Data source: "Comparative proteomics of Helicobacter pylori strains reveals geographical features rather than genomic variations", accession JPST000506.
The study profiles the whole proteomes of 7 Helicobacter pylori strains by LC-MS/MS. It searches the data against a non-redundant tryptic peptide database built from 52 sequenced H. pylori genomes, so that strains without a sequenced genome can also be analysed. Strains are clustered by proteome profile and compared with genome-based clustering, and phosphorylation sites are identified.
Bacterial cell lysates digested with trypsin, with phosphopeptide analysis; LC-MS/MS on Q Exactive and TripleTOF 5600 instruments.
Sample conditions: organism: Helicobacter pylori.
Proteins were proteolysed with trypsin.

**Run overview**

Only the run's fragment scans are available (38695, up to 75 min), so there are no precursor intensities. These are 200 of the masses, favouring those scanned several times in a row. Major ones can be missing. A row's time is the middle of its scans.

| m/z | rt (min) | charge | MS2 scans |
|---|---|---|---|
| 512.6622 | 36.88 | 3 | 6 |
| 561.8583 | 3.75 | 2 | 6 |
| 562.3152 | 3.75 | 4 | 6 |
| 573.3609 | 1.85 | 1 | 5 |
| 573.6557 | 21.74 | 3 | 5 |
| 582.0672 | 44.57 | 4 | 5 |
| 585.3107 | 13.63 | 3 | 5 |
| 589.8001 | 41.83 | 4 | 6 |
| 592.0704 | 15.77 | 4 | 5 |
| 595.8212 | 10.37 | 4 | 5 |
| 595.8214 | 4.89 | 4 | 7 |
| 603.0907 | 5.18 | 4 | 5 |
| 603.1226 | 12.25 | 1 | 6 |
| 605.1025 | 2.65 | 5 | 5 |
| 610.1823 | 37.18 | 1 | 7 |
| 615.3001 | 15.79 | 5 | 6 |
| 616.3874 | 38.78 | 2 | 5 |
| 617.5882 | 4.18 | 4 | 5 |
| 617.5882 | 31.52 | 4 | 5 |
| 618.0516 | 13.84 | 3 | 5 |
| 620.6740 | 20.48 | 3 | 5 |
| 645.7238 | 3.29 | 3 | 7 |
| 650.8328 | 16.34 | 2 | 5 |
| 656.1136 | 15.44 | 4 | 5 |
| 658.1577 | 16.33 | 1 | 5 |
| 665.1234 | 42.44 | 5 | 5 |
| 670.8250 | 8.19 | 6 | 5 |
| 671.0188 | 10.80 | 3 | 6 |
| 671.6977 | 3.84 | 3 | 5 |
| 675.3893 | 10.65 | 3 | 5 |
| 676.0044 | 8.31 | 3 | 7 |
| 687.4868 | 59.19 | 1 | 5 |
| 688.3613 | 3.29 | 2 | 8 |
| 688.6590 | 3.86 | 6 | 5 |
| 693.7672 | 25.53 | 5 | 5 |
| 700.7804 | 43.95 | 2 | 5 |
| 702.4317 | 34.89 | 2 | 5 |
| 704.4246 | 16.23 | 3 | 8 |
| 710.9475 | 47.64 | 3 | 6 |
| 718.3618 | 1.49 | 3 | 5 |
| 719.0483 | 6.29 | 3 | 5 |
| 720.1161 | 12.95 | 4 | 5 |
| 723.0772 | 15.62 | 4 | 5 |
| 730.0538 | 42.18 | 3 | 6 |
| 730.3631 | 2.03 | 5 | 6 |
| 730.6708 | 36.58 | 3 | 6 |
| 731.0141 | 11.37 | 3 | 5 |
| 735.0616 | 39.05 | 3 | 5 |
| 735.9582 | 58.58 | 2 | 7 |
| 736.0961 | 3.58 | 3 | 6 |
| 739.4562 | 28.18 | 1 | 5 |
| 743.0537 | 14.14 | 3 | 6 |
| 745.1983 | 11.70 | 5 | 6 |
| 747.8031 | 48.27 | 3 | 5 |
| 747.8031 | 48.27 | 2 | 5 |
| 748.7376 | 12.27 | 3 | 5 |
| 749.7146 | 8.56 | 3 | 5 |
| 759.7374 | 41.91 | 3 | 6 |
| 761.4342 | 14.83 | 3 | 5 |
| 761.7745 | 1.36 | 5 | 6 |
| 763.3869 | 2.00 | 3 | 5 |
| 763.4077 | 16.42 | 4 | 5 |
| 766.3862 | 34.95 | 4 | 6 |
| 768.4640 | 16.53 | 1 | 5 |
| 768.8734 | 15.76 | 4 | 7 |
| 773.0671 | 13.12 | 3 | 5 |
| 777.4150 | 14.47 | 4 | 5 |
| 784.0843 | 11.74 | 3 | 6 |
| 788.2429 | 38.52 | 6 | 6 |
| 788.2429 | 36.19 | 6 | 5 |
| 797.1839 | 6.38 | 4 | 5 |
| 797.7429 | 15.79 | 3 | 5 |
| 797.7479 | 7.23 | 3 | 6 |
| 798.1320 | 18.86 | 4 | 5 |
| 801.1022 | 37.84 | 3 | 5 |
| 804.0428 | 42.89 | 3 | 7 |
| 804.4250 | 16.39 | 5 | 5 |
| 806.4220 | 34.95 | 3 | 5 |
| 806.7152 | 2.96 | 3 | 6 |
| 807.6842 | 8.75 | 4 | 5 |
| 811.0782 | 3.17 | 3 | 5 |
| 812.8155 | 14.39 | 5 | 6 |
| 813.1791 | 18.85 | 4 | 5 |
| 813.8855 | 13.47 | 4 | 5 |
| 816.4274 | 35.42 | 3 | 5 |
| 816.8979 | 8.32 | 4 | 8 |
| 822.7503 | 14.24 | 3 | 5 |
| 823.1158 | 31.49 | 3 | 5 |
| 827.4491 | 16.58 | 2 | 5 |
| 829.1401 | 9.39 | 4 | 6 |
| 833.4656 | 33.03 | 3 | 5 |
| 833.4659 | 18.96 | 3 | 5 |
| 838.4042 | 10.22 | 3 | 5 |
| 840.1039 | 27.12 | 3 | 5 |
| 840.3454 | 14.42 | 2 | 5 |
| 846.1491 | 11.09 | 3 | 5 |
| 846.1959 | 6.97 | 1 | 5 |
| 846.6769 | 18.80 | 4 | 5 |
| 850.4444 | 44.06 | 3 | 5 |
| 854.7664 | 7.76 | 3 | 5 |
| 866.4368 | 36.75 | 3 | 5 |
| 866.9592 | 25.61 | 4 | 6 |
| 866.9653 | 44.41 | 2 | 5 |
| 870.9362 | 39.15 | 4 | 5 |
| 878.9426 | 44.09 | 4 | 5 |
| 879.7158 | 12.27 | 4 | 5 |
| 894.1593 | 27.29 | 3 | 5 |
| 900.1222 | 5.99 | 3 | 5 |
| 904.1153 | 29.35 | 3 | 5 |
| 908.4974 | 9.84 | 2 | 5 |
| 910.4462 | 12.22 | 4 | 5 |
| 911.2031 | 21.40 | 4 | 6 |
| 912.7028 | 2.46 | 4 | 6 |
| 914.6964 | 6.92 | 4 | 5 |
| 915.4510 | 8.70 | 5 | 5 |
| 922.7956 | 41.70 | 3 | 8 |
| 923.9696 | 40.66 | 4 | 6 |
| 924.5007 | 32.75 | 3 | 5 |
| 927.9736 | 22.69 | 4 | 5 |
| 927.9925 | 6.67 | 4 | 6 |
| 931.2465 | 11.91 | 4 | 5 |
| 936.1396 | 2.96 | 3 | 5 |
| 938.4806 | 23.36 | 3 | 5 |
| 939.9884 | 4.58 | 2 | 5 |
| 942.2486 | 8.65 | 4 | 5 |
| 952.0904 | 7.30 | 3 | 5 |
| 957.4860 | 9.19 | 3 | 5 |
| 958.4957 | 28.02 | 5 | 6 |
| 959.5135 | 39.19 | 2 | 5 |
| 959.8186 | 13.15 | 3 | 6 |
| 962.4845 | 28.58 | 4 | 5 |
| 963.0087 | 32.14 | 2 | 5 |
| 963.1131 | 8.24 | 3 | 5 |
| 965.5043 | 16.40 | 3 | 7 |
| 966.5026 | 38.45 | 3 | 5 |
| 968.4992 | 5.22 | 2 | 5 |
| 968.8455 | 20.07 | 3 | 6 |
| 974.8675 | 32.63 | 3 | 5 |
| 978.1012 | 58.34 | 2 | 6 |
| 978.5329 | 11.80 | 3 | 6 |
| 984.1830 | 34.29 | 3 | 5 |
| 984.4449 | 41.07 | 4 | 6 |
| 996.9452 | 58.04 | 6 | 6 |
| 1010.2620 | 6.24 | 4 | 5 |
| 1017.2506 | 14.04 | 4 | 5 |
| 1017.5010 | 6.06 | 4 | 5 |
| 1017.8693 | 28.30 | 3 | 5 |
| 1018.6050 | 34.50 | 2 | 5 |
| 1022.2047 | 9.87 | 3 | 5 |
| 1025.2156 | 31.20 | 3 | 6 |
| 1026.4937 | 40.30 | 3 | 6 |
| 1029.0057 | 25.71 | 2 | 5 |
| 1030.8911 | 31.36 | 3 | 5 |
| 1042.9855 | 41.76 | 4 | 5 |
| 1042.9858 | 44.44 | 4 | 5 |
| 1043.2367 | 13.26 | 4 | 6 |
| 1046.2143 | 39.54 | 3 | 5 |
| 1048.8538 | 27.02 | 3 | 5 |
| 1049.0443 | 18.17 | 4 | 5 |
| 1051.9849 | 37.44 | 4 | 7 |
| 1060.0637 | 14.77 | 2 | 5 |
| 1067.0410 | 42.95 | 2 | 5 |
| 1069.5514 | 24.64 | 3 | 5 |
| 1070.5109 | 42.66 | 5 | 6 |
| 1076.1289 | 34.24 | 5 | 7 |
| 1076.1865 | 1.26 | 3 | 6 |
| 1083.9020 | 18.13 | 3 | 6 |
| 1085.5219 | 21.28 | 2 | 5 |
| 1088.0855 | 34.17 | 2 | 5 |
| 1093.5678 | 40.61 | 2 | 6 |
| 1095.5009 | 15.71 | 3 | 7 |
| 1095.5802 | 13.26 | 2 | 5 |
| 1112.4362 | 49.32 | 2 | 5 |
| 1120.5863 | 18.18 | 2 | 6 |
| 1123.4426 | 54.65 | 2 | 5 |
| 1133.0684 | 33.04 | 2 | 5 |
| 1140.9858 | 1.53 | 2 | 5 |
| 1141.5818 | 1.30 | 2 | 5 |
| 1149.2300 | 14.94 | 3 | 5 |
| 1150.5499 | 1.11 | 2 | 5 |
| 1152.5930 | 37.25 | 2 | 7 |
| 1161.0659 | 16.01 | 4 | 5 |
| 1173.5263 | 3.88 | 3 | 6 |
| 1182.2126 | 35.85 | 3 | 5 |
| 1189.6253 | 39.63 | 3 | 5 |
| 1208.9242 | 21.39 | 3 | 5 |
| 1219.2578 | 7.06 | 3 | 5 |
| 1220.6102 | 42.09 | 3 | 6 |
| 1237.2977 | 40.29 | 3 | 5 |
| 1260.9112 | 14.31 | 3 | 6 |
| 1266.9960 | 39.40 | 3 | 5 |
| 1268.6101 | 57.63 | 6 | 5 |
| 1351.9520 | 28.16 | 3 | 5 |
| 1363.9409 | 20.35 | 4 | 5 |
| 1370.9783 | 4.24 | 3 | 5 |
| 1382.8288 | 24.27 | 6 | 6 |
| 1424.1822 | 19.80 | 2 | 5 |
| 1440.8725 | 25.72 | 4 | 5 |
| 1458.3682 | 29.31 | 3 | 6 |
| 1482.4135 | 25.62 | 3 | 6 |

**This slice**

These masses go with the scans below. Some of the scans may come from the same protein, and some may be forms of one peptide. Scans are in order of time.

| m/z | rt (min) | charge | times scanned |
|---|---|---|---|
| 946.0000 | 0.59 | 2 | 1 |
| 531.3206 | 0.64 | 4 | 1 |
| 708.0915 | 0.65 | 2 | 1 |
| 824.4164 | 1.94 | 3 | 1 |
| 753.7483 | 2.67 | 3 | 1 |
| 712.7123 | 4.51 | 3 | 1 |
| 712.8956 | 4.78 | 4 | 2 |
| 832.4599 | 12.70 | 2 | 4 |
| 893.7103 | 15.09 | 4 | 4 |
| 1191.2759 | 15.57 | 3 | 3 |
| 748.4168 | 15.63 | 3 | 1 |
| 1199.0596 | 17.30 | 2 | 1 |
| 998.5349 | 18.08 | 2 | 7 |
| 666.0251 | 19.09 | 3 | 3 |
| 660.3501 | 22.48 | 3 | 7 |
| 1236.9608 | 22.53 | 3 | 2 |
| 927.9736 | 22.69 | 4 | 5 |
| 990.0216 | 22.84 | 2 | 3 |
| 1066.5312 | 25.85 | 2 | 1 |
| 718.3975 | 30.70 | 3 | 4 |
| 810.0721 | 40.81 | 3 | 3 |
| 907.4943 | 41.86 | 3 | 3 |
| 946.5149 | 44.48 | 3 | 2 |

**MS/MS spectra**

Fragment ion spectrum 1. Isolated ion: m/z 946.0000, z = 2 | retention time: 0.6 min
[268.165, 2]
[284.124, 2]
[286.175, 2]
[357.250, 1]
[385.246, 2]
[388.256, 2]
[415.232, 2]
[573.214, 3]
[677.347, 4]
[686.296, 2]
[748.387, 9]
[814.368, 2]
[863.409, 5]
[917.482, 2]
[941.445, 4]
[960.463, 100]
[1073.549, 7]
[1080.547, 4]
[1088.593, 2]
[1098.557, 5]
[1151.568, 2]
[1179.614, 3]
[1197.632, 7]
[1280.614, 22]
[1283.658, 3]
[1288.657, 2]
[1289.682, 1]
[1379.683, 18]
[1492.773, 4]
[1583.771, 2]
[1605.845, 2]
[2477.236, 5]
Annotation:
284.124  internal PDA
388.256  y3
573.214  internal PDASSD
677.347  y6
748.387  y7
863.409  y8
960.463  y9
1073.549  y10
1283.658  b12-H2O
Proposed peptide: LEYAEVLLPDASSDIQK (confidence 0.90)
From: a variant or close relative of Histidine--tRNA ligase (hisS, A0A1Q9J8R8)

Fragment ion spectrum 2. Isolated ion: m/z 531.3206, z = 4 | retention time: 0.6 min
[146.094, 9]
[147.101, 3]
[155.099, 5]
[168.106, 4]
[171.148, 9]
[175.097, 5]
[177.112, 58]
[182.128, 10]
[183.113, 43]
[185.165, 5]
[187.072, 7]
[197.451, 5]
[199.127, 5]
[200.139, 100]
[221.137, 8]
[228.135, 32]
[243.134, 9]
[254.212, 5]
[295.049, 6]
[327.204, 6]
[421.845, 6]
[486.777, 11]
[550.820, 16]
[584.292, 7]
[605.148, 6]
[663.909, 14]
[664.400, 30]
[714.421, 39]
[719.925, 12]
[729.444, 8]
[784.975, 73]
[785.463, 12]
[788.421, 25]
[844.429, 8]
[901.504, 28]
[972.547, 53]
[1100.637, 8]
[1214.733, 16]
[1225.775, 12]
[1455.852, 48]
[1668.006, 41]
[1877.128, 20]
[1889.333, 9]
Annotation:
200.139  a2
228.135  b2
243.134  internal LE
327.204  internal QVV
486.777  y8^2+
550.820  y9^2+
663.909  y11^2+
719.925  y12-NH3^2+
784.975  y13^2+
788.421  y6
901.504  y7
972.547  y8
1100.637  y9
1455.852  y12
1668.006  y14
1877.128  y16-H2O
Proposed peptide: NIQVVLELLKALEENRLK (confidence 0.99)
From: 2,3,4,5-tetrahydropyridine-2,6-dicarboxylate N-succinyltransferase (dapD, O25343)

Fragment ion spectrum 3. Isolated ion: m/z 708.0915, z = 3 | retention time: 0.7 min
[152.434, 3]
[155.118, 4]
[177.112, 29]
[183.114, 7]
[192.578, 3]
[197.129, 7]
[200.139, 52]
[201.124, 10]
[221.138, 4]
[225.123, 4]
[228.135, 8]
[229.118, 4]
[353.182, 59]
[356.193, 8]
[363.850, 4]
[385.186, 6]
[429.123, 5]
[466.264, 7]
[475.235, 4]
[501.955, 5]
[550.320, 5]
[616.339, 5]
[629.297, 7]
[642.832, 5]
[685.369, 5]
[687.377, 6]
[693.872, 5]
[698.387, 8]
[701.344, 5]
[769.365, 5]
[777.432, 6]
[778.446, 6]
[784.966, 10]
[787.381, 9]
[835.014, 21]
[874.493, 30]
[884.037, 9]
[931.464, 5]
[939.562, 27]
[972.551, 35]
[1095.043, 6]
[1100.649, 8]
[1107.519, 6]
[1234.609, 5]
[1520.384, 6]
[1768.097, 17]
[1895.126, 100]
The same neutral mass as scan 2, at another charge and at about the same time. Shared peaks include scan 2's b2, y8, y9 and y13^2+.
Annotation:
200.139  a2
228.135  b2
356.193  b3
778.446  b7-H2O
784.966  y13^2+
884.037  y15^2+
939.562  y16-NH3^2+
972.551  y8
1100.649  y9
1895.126  y16
Proposed peptide: NIQVVLELLKALEENRLK (confidence 0.90)
From: 2,3,4,5-tetrahydropyridine-2,6-dicarboxylate N-succinyltransferase (dapD, O25343)

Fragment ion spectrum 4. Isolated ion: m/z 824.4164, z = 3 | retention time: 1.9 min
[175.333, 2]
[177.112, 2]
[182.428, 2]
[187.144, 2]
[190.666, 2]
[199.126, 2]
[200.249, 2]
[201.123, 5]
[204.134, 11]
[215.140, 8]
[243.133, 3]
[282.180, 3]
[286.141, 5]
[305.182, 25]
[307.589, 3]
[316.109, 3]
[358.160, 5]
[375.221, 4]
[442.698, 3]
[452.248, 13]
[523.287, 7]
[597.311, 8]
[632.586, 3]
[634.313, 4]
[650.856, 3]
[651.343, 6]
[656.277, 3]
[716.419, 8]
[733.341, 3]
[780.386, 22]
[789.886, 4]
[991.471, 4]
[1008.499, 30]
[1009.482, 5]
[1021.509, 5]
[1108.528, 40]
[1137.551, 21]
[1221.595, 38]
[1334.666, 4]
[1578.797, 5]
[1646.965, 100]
Annotation: -
Proposed peptide: no reliable match

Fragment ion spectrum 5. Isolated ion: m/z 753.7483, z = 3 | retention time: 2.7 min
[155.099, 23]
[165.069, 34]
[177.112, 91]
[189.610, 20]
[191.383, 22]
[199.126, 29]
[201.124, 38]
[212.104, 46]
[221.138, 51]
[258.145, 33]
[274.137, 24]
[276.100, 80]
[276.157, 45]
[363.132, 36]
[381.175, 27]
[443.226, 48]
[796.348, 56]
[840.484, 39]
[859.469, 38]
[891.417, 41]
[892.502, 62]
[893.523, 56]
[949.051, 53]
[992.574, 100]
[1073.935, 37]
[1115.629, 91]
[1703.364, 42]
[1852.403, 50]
Annotation:
201.124  internal SL
212.104  b2-CH4SO
258.145  y2-H2O
276.100  b2
276.157  y2
363.132  b3
840.484  y15-NH3^2+
859.469  y7
892.502  y16^2+
949.051  y17^2+
992.574  y18^2+
1115.629  y10
Proposed peptide: M(ox)QSLSLLNQLGAKIDELIEK (confidence 0.90)
From: DUF904 domain-containing protein (DD776_02260, A0A3N5C890)

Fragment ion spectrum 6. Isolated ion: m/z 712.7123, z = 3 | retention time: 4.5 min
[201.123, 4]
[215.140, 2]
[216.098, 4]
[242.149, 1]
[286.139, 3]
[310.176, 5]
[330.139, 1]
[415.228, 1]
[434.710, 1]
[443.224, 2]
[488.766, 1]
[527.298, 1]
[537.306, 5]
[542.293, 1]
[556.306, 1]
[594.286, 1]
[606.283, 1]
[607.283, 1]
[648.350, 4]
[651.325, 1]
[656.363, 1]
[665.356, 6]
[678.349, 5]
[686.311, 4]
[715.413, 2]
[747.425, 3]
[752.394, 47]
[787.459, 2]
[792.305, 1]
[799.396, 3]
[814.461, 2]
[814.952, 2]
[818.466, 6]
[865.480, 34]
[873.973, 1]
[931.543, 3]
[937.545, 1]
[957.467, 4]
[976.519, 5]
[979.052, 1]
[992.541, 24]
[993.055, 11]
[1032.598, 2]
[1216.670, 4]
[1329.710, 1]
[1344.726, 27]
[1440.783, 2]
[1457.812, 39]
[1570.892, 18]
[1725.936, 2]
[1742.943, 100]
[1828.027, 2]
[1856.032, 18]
Annotation:
201.123  y4-NH3^2+
434.710  b8-H2O^2+
594.286  b11-H2O^2+
648.350  y6
651.325  b12-NH3^2+
686.311  b6
747.425  y7
799.396  b7
818.466  y8
931.543  y9
957.467  b9
1032.598  y10
Proposed peptide: REAEEAISAFTLAVETALSK (confidence 0.90)
From: DNA-binding protein HU (hup, O25506)
Another precursor seems to contribute: KGIQDLERLYQLLGDLQISQNLYK/4 at m/z 712.90, with y2 310.176, y4 537.306, b5 542.293, y6 752.394, y7 865.480, b10 1216.670, b11 1344.726, b12 1457.812, b13 1570.892, b15 1742.943, b16 1856.032

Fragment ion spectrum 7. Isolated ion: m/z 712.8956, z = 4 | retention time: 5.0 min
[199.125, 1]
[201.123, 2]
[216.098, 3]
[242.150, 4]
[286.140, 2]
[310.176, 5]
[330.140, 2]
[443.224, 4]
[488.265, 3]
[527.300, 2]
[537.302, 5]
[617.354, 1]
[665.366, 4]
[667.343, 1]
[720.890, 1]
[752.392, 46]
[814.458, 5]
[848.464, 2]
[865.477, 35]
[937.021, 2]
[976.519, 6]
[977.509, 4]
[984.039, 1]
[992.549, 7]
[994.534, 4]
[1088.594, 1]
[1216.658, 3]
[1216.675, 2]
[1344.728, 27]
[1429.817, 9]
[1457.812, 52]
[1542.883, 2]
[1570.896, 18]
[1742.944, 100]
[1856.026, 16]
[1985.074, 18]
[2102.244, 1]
Annotation:
201.123  internal IS
216.098  internal SQ
242.150  internal IQ
286.140  internal LGD
310.176  y2
330.140  internal SQN
443.224  internal ISQN
488.265  y8-H2O^2+
537.302  y4
665.366  y5
720.890  b12-NH3^2+
752.392  y6
814.458  b14^2+
865.477  y7
984.039  b17-NH3^2+
992.549  b17^2+
1216.675  b10
1344.728  b11
1429.817  a12
1457.812  b12
1570.896  b13
1742.944  b15
1856.026  b16
Proposed peptide: KGIQDLERLYQLLGDLQISQNLYK (confidence 0.99)
From: Histidine--tRNA ligase (hisS, A0A1Q9J8R8)

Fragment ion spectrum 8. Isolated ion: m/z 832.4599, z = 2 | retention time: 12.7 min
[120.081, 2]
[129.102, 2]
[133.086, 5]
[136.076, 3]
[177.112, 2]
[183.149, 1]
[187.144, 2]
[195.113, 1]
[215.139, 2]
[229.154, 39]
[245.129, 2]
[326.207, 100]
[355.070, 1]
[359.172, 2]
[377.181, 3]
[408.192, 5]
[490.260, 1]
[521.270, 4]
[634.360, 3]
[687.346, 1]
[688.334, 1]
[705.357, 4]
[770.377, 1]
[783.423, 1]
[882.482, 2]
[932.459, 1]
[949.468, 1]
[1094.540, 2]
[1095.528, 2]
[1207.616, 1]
Annotation:
120.081  immonium F
136.076  immonium Y
195.113  internal PP
229.154  y2
245.129  internal PF
326.207  y3
359.172  b3-H2O
377.181  b3
408.192  internal PFY
490.260  b4
634.360  internal PFYIL
687.346  b6-H2O
688.334  b6-NH3
705.357  b6
932.459  b8-NH3
949.468  b8
1207.616  b10-H2O
Proposed peptide: FTQLNTPFYILPPI (confidence 0.90)
From: Universal bacterial protein YeaZ (BB432_02565, A0AAX0RJM6)

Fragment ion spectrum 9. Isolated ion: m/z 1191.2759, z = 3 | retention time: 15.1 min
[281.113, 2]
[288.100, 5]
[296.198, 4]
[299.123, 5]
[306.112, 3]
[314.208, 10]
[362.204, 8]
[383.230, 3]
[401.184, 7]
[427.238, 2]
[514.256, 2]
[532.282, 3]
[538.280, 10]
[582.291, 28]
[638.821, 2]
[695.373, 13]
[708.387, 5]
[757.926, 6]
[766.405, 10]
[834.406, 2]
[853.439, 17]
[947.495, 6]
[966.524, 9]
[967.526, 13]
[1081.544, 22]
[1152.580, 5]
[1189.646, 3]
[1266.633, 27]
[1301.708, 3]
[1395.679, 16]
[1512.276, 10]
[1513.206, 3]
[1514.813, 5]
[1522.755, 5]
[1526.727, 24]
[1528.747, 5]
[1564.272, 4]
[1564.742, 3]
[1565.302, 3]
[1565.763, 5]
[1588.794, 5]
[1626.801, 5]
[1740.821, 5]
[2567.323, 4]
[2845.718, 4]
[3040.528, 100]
Annotation:
288.100  internal SMS-H2O
296.198  b3-H2O
306.112  internal SMS
314.208  b3
362.204  y4
427.238  b4-H2O
532.282  b5
582.291  y6
695.373  y7
708.387  b7-H2O
766.405  y8
853.439  y9
966.524  y10
1081.544  y11
1152.580  y12
1266.633  y13
1395.679  y14
1512.276  y30-NH3^2+
1526.727  y15
1564.272  y31^2+
1588.794  b16-H2O
3040.528  y30
Proposed peptide: IISMSPPSSGGTHLIQILNVMENADLSALGYGASK (confidence 0.90)
From: a variant or close relative of Glutathione hydrolase proenzyme (ggt, A0AB74KMT0)

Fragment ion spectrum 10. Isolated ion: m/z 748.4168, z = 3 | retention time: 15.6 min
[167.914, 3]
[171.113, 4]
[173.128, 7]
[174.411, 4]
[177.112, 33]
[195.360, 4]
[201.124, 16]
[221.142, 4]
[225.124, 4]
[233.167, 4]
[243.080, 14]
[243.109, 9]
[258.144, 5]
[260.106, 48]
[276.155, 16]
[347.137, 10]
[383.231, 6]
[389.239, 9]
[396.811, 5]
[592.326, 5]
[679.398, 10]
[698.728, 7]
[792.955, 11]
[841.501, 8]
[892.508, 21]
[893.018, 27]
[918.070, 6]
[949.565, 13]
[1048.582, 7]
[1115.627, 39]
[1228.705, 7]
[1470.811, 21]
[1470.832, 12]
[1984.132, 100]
Relative to scan 5, the neutral mass is about 15.99 Da lighter. The peaks in common include that scan's y2, y10 and y16^2+. Moved by the same mass: that scan's b2 to 260.106, b3 to 347.137.
Annotation:
171.113  internal LG
173.128  internal SL-CO
201.124  internal SL
243.080  b2-NH3
243.109  internal NQ
258.144  y2-H2O
260.106  b2
276.155  y2
347.137  b3
389.239  y3
892.508  y16^2+
1115.627  y10
1228.705  y11
1470.811  y13
1984.132  y18
Proposed peptide: MQSLSLLNQLGAKIDELIEK (confidence 0.90)
From: DUF904 domain-containing protein (DD776_02260, A0A3N5C890)

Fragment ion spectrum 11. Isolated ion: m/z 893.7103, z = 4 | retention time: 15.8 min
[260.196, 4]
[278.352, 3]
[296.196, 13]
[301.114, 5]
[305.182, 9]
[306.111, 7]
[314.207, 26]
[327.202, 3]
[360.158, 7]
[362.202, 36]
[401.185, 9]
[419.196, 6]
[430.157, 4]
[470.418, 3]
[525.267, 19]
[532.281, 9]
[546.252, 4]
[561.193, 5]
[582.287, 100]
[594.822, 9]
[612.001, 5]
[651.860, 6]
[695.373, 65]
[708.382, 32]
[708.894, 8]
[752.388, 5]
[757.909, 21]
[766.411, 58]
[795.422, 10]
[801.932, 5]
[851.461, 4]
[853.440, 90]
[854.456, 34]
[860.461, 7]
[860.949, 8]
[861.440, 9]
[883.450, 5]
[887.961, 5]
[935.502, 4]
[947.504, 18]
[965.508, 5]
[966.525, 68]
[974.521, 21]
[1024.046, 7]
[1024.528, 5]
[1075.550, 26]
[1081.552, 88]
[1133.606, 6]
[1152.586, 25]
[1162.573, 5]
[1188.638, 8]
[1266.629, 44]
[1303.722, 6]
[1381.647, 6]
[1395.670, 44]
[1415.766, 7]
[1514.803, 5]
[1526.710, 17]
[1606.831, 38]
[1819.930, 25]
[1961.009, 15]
Same neutral mass as scan 9, in a different charge state. Shared peaks include that scan's y8, y9, y10, y11, y12, y13, y14 and y15.
Annotation:
296.196  b3-H2O
301.114  internal NAD
305.182  y3
306.111  internal SMS
314.207  b3
327.202  internal LNV
360.158  internal VME
362.202  y4
419.196  internal ISMS
430.157  internal ENAD
525.267  y5
532.281  b5
582.287  y6
695.373  y7
766.411  y8
851.461  b17-H2O^2+
853.440  y9
860.461  b17^2+
965.508  b19-NH3^2+
966.525  y10
1081.552  y11
1152.586  y12
1266.629  y13
1395.670  y14
1526.710  y15
1606.831  b16
Proposed peptide: IISMSPPSSGGTHLIQILNVMENADLSALGYGASK (confidence 0.99)
From: a variant or close relative of Glutathione hydrolase proenzyme (ggt, A0AB74KMT0)

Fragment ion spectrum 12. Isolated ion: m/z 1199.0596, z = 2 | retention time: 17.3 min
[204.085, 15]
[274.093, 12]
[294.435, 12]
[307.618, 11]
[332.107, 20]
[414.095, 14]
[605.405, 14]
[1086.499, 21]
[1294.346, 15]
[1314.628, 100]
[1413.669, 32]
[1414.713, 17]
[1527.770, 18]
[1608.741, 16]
Annotation:
332.107  b3
1086.499  y8
1314.628  y10
1413.669  y11
Proposed peptide: SDEFYTQLVDIENELQYYK (confidence 0.60); else anything else (confidence 0.40)
From: Adenosine deaminase (BB468_06855, A0A1V3AY47), if the peptide is right

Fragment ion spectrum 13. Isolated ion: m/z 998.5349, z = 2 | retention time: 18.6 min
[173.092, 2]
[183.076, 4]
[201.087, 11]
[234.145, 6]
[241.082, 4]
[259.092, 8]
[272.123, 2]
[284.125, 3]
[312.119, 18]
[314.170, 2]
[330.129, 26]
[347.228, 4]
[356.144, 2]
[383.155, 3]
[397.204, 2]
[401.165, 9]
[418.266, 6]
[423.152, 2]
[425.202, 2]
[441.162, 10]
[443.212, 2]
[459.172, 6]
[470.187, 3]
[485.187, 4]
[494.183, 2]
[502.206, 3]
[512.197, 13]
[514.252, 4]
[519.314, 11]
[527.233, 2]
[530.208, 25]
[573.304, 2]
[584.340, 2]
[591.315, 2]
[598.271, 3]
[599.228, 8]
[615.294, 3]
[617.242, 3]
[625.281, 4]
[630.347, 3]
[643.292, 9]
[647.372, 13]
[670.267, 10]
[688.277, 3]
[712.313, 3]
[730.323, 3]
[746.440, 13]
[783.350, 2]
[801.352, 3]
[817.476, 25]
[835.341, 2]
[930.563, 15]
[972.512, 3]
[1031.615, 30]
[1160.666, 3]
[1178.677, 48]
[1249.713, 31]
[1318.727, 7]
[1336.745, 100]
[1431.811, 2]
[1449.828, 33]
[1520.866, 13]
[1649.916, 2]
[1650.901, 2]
Annotation:
173.092  a2
183.076  b2-H2O
201.087  b2
234.145  y2
312.119  b3-H2O
314.170  internal EAI
330.129  b3
347.228  y3
401.165  internal AEEA
418.266  y4
441.162  b4-H2O
443.212  internal EEAI
459.172  b4
512.197  b5-H2O
519.314  y5
530.208  b5
615.294  a6
625.281  b6-H2O
630.347  y6-H2O
643.292  b6
712.313  b7-H2O
730.323  b7
783.350  b8-H2O
Proposed peptide: EAEEAISAFTLAIETALSK at M+2 (confidence 0.90)
From: a variant or close relative of DNA-binding protein HU (hup, O25506)

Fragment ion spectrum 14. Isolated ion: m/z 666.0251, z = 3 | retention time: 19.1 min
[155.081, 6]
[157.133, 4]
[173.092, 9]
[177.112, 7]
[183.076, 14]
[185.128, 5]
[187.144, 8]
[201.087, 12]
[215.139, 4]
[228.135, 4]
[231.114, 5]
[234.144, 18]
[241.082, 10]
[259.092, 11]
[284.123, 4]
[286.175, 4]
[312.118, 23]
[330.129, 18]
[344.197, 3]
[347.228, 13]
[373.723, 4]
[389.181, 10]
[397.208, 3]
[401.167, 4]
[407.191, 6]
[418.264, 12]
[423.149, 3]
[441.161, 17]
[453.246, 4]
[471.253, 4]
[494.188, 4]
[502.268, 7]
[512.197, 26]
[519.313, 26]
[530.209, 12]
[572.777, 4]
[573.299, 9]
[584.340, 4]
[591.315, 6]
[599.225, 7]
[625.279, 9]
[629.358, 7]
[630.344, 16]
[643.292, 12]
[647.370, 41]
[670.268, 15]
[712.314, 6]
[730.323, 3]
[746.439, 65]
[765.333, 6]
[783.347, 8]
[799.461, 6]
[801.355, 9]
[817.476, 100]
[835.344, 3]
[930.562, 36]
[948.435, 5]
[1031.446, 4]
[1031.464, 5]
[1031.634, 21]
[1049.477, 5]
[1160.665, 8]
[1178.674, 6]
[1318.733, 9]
Annotation:
173.092  a2
183.076  b2-H2O
201.087  b2
234.144  y2
286.175  internal TLA
312.118  b3-H2O
330.129  b3
347.228  y3
401.167  internal AEEA
407.191  internal SAFT
418.264  y4
441.161  b4-H2O
512.197  b5-H2O
519.313  y5
530.209  b5
625.279  b6-H2O
630.344  y6-H2O
643.292  b6
712.314  b7-H2O
730.323  b7
783.347  b8-H2O
801.355  b8
948.435  b9
1031.464  b10-H2O
1049.477  b10
Proposed peptide: EAEEAISAFTLAIETALSK at M+2 (confidence 0.90)
From: a variant or close relative of DNA-binding protein HU (hup, O25506)

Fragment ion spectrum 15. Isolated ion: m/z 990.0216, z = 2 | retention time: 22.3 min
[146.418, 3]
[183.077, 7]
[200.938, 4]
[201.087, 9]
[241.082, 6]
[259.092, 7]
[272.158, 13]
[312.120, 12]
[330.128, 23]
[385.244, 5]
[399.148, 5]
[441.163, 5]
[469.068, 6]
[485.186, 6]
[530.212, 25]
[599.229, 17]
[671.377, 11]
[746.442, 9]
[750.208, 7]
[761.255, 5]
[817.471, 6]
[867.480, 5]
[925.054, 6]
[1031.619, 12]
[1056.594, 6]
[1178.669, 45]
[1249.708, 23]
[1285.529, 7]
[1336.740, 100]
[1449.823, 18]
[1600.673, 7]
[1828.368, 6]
Annotation:
183.077  b2-H2O
201.087  b2
241.082  internal EE-H2O
259.092  internal EE
272.158  internal AIS
312.120  b3-H2O
330.128  b3
385.244  internal TLAV
441.163  b4-H2O
530.212  b5
746.442  y7
817.471  y8
1031.619  y10
1178.669  y11
1249.708  y12
1336.740  y13
1449.823  y14
Proposed peptide: EAEEAISAFTLAVQTALSK (confidence 0.99)
From: a variant or close relative of DNA-binding protein HU (hup, O25506)

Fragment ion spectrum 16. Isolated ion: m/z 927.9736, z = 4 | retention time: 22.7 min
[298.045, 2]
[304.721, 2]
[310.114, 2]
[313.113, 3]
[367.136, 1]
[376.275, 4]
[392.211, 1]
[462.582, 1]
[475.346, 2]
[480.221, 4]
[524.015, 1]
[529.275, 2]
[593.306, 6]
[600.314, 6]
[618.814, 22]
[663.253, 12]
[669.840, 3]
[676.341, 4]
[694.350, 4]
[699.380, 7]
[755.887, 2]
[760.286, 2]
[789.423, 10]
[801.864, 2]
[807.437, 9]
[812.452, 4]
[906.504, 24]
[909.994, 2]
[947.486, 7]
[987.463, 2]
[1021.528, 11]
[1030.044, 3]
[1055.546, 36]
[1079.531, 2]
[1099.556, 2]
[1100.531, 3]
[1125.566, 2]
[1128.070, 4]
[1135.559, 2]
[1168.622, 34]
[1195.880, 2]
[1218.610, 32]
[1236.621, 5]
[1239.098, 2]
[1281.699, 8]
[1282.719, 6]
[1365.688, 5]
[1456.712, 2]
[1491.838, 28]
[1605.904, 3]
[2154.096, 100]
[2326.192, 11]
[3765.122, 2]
Annotation:
310.114  b2
367.136  b3
392.211  y4
480.221  b4
529.275  y5
593.306  b5
600.314  y6
618.814  b11^2+
663.253  internal PYC(cam)QN
676.341  b6-H2O
694.350  b6
699.380  y7
789.423  b7-H2O
807.437  b7
812.452  y8
906.504  b8
947.486  y18^2+
1021.528  b9
1055.546  y11
1100.531  b19-H2O^2+
1128.070  y21^2+
1135.559  b10
1168.622  y12
1218.610  b11-H2O
1236.621  b11
1281.699  y13
1365.688  b12-H2O
1491.838  y15
1605.904  y16
2154.096  y20
2326.192  y22
Proposed peptide: (cam)-DHGLLTIVDNTFATPYC(cam)QNPLLLGADIVAHSGTK (confidence 0.45); else DH(cam)GLLTIVDNTFATPYC(cam)QNPLLLGADIVAHSGTK (confidence 0.25); else anything else (confidence 0.30)
From: a variant or close relative of Cystathionine gamma-synthase (BB451_00905, A0AB73RRE6), if the peptide is right

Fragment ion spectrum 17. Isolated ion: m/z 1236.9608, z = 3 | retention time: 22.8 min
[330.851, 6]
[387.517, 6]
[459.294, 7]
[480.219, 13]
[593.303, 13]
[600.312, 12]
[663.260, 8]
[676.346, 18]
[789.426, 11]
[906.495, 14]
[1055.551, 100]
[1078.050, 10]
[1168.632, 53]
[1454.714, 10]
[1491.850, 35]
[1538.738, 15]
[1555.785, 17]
Annotation:
480.219  b4
593.303  b5
600.312  y6
676.346  b6-H2O
789.426  b7-H2O
906.495  b8
1055.551  y11
1168.632  y12
1454.714  b13
1491.850  y15
1538.738  b14-NH3
1555.785  b14
Proposed peptide: (cam)-DHGLLTIVDNTFATPYC(cam)QNPLLLGADIVAHSGTK (confidence 0.25); else DH(cam)GLLTIVDNTFATPYC(cam)QNPLLLGADIVAHSGTK (confidence 0.10); else anything else (confidence 0.65)
From: a variant or close relative of Cystathionine gamma-synthase (BB451_00905, A0AB73RRE6), if the peptide is right

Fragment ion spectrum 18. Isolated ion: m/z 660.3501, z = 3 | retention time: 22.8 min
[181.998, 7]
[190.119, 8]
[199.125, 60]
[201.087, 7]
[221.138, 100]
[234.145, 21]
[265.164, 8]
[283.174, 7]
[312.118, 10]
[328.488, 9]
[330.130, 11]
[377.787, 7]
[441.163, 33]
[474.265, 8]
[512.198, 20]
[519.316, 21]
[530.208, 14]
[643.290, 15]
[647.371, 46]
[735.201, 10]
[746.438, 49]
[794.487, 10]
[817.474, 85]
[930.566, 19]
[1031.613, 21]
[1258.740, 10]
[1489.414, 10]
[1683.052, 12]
The same neutral mass as scan 15, at another charge and at about the same time. The peaks in common include scan 15's b2, b3, b5, y7, y8 and y10.
Annotation:
201.087  b2
234.145  y2
312.118  b3-H2O
330.130  b3
441.163  b4-H2O
512.198  b5-H2O
519.316  y5
530.208  b5
643.290  b6
647.371  y6
746.438  y7
817.474  y8
930.566  y9
1031.613  y10
Proposed peptide: EAEEAISAFTLAVQTALSK (confidence 0.99)
From: a variant or close relative of DNA-binding protein HU (hup, O25506)

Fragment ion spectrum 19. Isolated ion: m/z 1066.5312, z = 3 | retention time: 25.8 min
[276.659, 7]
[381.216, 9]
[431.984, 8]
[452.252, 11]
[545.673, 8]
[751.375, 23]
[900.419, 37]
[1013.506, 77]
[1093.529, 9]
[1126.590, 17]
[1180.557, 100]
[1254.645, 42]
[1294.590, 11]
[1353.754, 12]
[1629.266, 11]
Annotation:
381.216  y3
452.252  y4
751.375  y7
900.419  b8
1013.506  b9
1093.529  y10
1126.590  b10
1180.557  y11
1254.645  b11
Proposed peptide: AHSNVYDLLLQVM(ox)DNATLSDNLGNQASFK at M+3 (confidence 0.85); else anything else (confidence 0.15)
From: Chaperone protein ClpB (ECC12_05680, A0A438PS07)

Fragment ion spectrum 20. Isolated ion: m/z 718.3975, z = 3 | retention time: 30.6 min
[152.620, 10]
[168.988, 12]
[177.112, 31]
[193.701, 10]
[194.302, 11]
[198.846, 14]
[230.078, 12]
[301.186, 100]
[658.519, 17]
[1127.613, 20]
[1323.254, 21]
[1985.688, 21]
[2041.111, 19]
Annotation:
230.078  b2
301.186  y3
Proposed peptide: DNQVLFQFLHLGVDLIPGK (confidence 0.60); else anything else (confidence 0.40)
From: Metalloendopeptidase related membrane protein (AA973_01910, A0A1A9H8C9), if the peptide is right

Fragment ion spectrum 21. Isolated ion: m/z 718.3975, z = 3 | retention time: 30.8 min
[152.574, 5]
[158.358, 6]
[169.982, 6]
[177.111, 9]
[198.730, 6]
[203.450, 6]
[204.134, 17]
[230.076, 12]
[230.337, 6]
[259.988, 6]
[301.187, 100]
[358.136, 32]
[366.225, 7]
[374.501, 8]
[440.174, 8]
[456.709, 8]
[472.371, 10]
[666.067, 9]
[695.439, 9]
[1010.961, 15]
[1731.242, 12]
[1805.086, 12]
Annotation:
204.134  y2
230.076  b2
301.187  y3
358.136  b3
440.174  b4-NH3
Proposed peptide: DNQVLFQFLHLGVDLIPGK (confidence 0.60); else anything else (confidence 0.40)
From: Metalloendopeptidase related membrane protein (AA973_01910, A0A1A9H8C9), if the peptide is right

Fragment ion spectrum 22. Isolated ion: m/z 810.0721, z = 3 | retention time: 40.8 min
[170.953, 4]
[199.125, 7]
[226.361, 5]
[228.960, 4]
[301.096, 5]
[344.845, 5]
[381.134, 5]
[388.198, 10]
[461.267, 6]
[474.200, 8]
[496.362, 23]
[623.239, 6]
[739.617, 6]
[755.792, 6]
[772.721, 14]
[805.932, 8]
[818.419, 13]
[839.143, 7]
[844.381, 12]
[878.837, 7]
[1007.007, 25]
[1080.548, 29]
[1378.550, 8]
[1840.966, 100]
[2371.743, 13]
Annotation:
461.267  y4
474.200  internal PGFGD
818.419  y7
1007.007  y18^2+
1080.548  y19^2+
1840.966  y16
Proposed peptide: GGPGFGDPIERDLN(deam)AILEDLNSK (confidence 0.50); else anything else (confidence 0.50)
From: Acetone carboxylase subunit alpha (B0X69_01210, A0A0B2EK84), if the peptide is right

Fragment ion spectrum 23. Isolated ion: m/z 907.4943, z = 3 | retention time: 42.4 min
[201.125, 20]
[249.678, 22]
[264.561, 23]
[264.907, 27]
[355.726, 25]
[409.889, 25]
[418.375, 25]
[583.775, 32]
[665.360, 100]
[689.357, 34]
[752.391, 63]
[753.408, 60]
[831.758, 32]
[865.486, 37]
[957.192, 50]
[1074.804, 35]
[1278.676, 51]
Against scan 7, this peptide measures about 128.09 Da lighter. Shared peaks include that scan's y5, y6 and y7.
Annotation:
665.360  y5
752.391  y6
865.486  y7
1278.676  y11
Proposed peptide: GIQDLERLYQLLGDLQISQNLYK (confidence 0.60); else anything else (confidence 0.40)
From: Histidine--tRNA ligase (hisS, A0A1Q9J8R8), if the peptide is right

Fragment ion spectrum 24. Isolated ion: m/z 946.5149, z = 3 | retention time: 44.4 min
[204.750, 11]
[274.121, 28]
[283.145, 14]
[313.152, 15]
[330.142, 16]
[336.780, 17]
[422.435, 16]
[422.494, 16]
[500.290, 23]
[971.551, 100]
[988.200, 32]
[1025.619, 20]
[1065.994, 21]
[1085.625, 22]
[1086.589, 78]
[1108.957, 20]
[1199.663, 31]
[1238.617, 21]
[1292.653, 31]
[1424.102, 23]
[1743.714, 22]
Annotation:
274.121  b3
313.152  internal PNT
500.290  b5
971.551  y9
1199.663  y11
Proposed peptide: AMALLLQNLGANLEWLDPNTLQISAK (confidence 0.60); else anything else (confidence 0.40)
From: UDP-N-acetylglucosamine 1-carboxyvinyltransferase (murA, A0A0L0QGA2), if the peptide is right

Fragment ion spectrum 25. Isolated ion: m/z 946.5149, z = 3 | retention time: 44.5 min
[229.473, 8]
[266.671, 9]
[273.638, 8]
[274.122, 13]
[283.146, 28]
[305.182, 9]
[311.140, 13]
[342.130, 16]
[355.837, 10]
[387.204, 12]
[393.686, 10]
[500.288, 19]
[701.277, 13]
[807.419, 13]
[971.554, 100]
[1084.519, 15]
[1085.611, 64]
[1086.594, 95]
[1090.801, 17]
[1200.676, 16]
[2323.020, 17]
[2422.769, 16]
Annotation:
274.122  b3
305.182  y3
387.204  b4
500.288  b5
971.554  y9
1086.594  y10
Proposed peptide: AMALLLQNLGANLEWLDPNTLQISAK (confidence 0.60); else anything else (confidence 0.40)
From: UDP-N-acetylglucosamine 1-carboxyvinyltransferase (murA, A0A0L0QGA2), if the peptide is right

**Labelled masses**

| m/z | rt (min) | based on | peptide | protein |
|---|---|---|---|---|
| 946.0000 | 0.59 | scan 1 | LEYAEVLLPDASSDIQK | a variant or close relative of hisS |
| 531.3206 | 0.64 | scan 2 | NIQVVLELLKALEENRLK | dapD |
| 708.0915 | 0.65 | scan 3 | NIQVVLELLKALEENRLK | dapD |
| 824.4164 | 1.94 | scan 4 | no label | - |
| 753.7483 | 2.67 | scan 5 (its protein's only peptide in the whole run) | M(ox)QSLSLLNQLGAKIDELIEK | DUF904 domain-containing protein (A0A3N5C890) (rests on one peptide) |
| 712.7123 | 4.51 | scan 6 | REAEEAISAFTLAVETALSK | hup |
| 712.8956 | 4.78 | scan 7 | KGIQDLERLYQLLGDLQISQNLYK | hisS |
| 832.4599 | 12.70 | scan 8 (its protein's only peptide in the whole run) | FTQLNTPFYILPPI | Universal bacterial protein YeaZ (A0AAX0RJM6) (rests on one peptide) |
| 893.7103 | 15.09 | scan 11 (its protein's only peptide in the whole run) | IISMSPPSSGGTHLIQILNVMENADLSALGYGASK | a variant or close relative of ggt (rests on one peptide) |
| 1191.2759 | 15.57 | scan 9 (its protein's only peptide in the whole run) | IISMSPPSSGGTHLIQILNVMENADLSALGYGASK | a variant or close relative of ggt (rests on one peptide) |
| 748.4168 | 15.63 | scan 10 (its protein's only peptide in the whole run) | MQSLSLLNQLGAKIDELIEK | DUF904 domain-containing protein (A0A3N5C890) (rests on one peptide) |
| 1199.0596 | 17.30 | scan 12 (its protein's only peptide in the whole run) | SDEFYTQLVDIENELQYYK (uncertain) | Adenosine deaminase (A0A1V3AY47), if the peptide is right (rests on one peptide) |
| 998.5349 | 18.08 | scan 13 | EAEEAISAFTLAIETALSK at M+2 | a variant or close relative of hup |
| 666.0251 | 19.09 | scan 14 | EAEEAISAFTLAIETALSK at M+2 | a variant or close relative of hup |
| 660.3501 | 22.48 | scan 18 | EAEEAISAFTLAVQTALSK | a variant or close relative of hup |
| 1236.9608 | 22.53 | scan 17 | (cam)-DHGLLTIVDNTFATPYC(cam)QNPLLLGADIVAHSGTK (only a guess) | a variant or close relative of Cystathionine gamma-synthase (A0AB73RRE6), if the peptide is right |
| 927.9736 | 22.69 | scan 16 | (cam)-DHGLLTIVDNTFATPYC(cam)QNPLLLGADIVAHSGTK (only a guess) | a variant or close relative of Cystathionine gamma-synthase (A0AB73RRE6), if the peptide is right |
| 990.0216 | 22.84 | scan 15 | EAEEAISAFTLAVQTALSK | a variant or close relative of hup |
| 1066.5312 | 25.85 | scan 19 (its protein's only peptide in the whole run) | AHSNVYDLLLQVM(ox)DNATLSDNLGNQASFK at M+3 | Chaperone protein ClpB (A0A438PS07) (rests on one peptide) |
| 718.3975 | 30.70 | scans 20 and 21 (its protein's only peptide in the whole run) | DNQVLFQFLHLGVDLIPGK (uncertain) | Metalloendopeptidase related membrane protein (A0A1A9H8C9), if the peptide is right (rests on one peptide) |
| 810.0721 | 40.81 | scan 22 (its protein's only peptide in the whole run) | GGPGFGDPIERDLN(deam)AILEDLNSK (uncertain) | Acetone carboxylase subunit alpha (A0A0B2EK84), if the peptide is right (rests on one peptide) |
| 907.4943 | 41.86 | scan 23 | GIQDLERLYQLLGDLQISQNLYK (uncertain) | hisS, if the peptide is right |
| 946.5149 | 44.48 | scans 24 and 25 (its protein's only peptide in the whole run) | AMALLLQNLGANLEWLDPNTLQISAK (uncertain) | murA, if the peptide is right (rests on one peptide) |

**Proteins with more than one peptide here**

- Scans 1 and 7: 2 peptides of Histidine--tRNA ligase (hisS, A0A1Q9J8R8) or of its close relatives. Scan 23 may belong here too.
- Scans 6, 13, 14, 15 and 18: 3 peptides of DNA-binding protein HU (hup, O25506) or of its close relatives.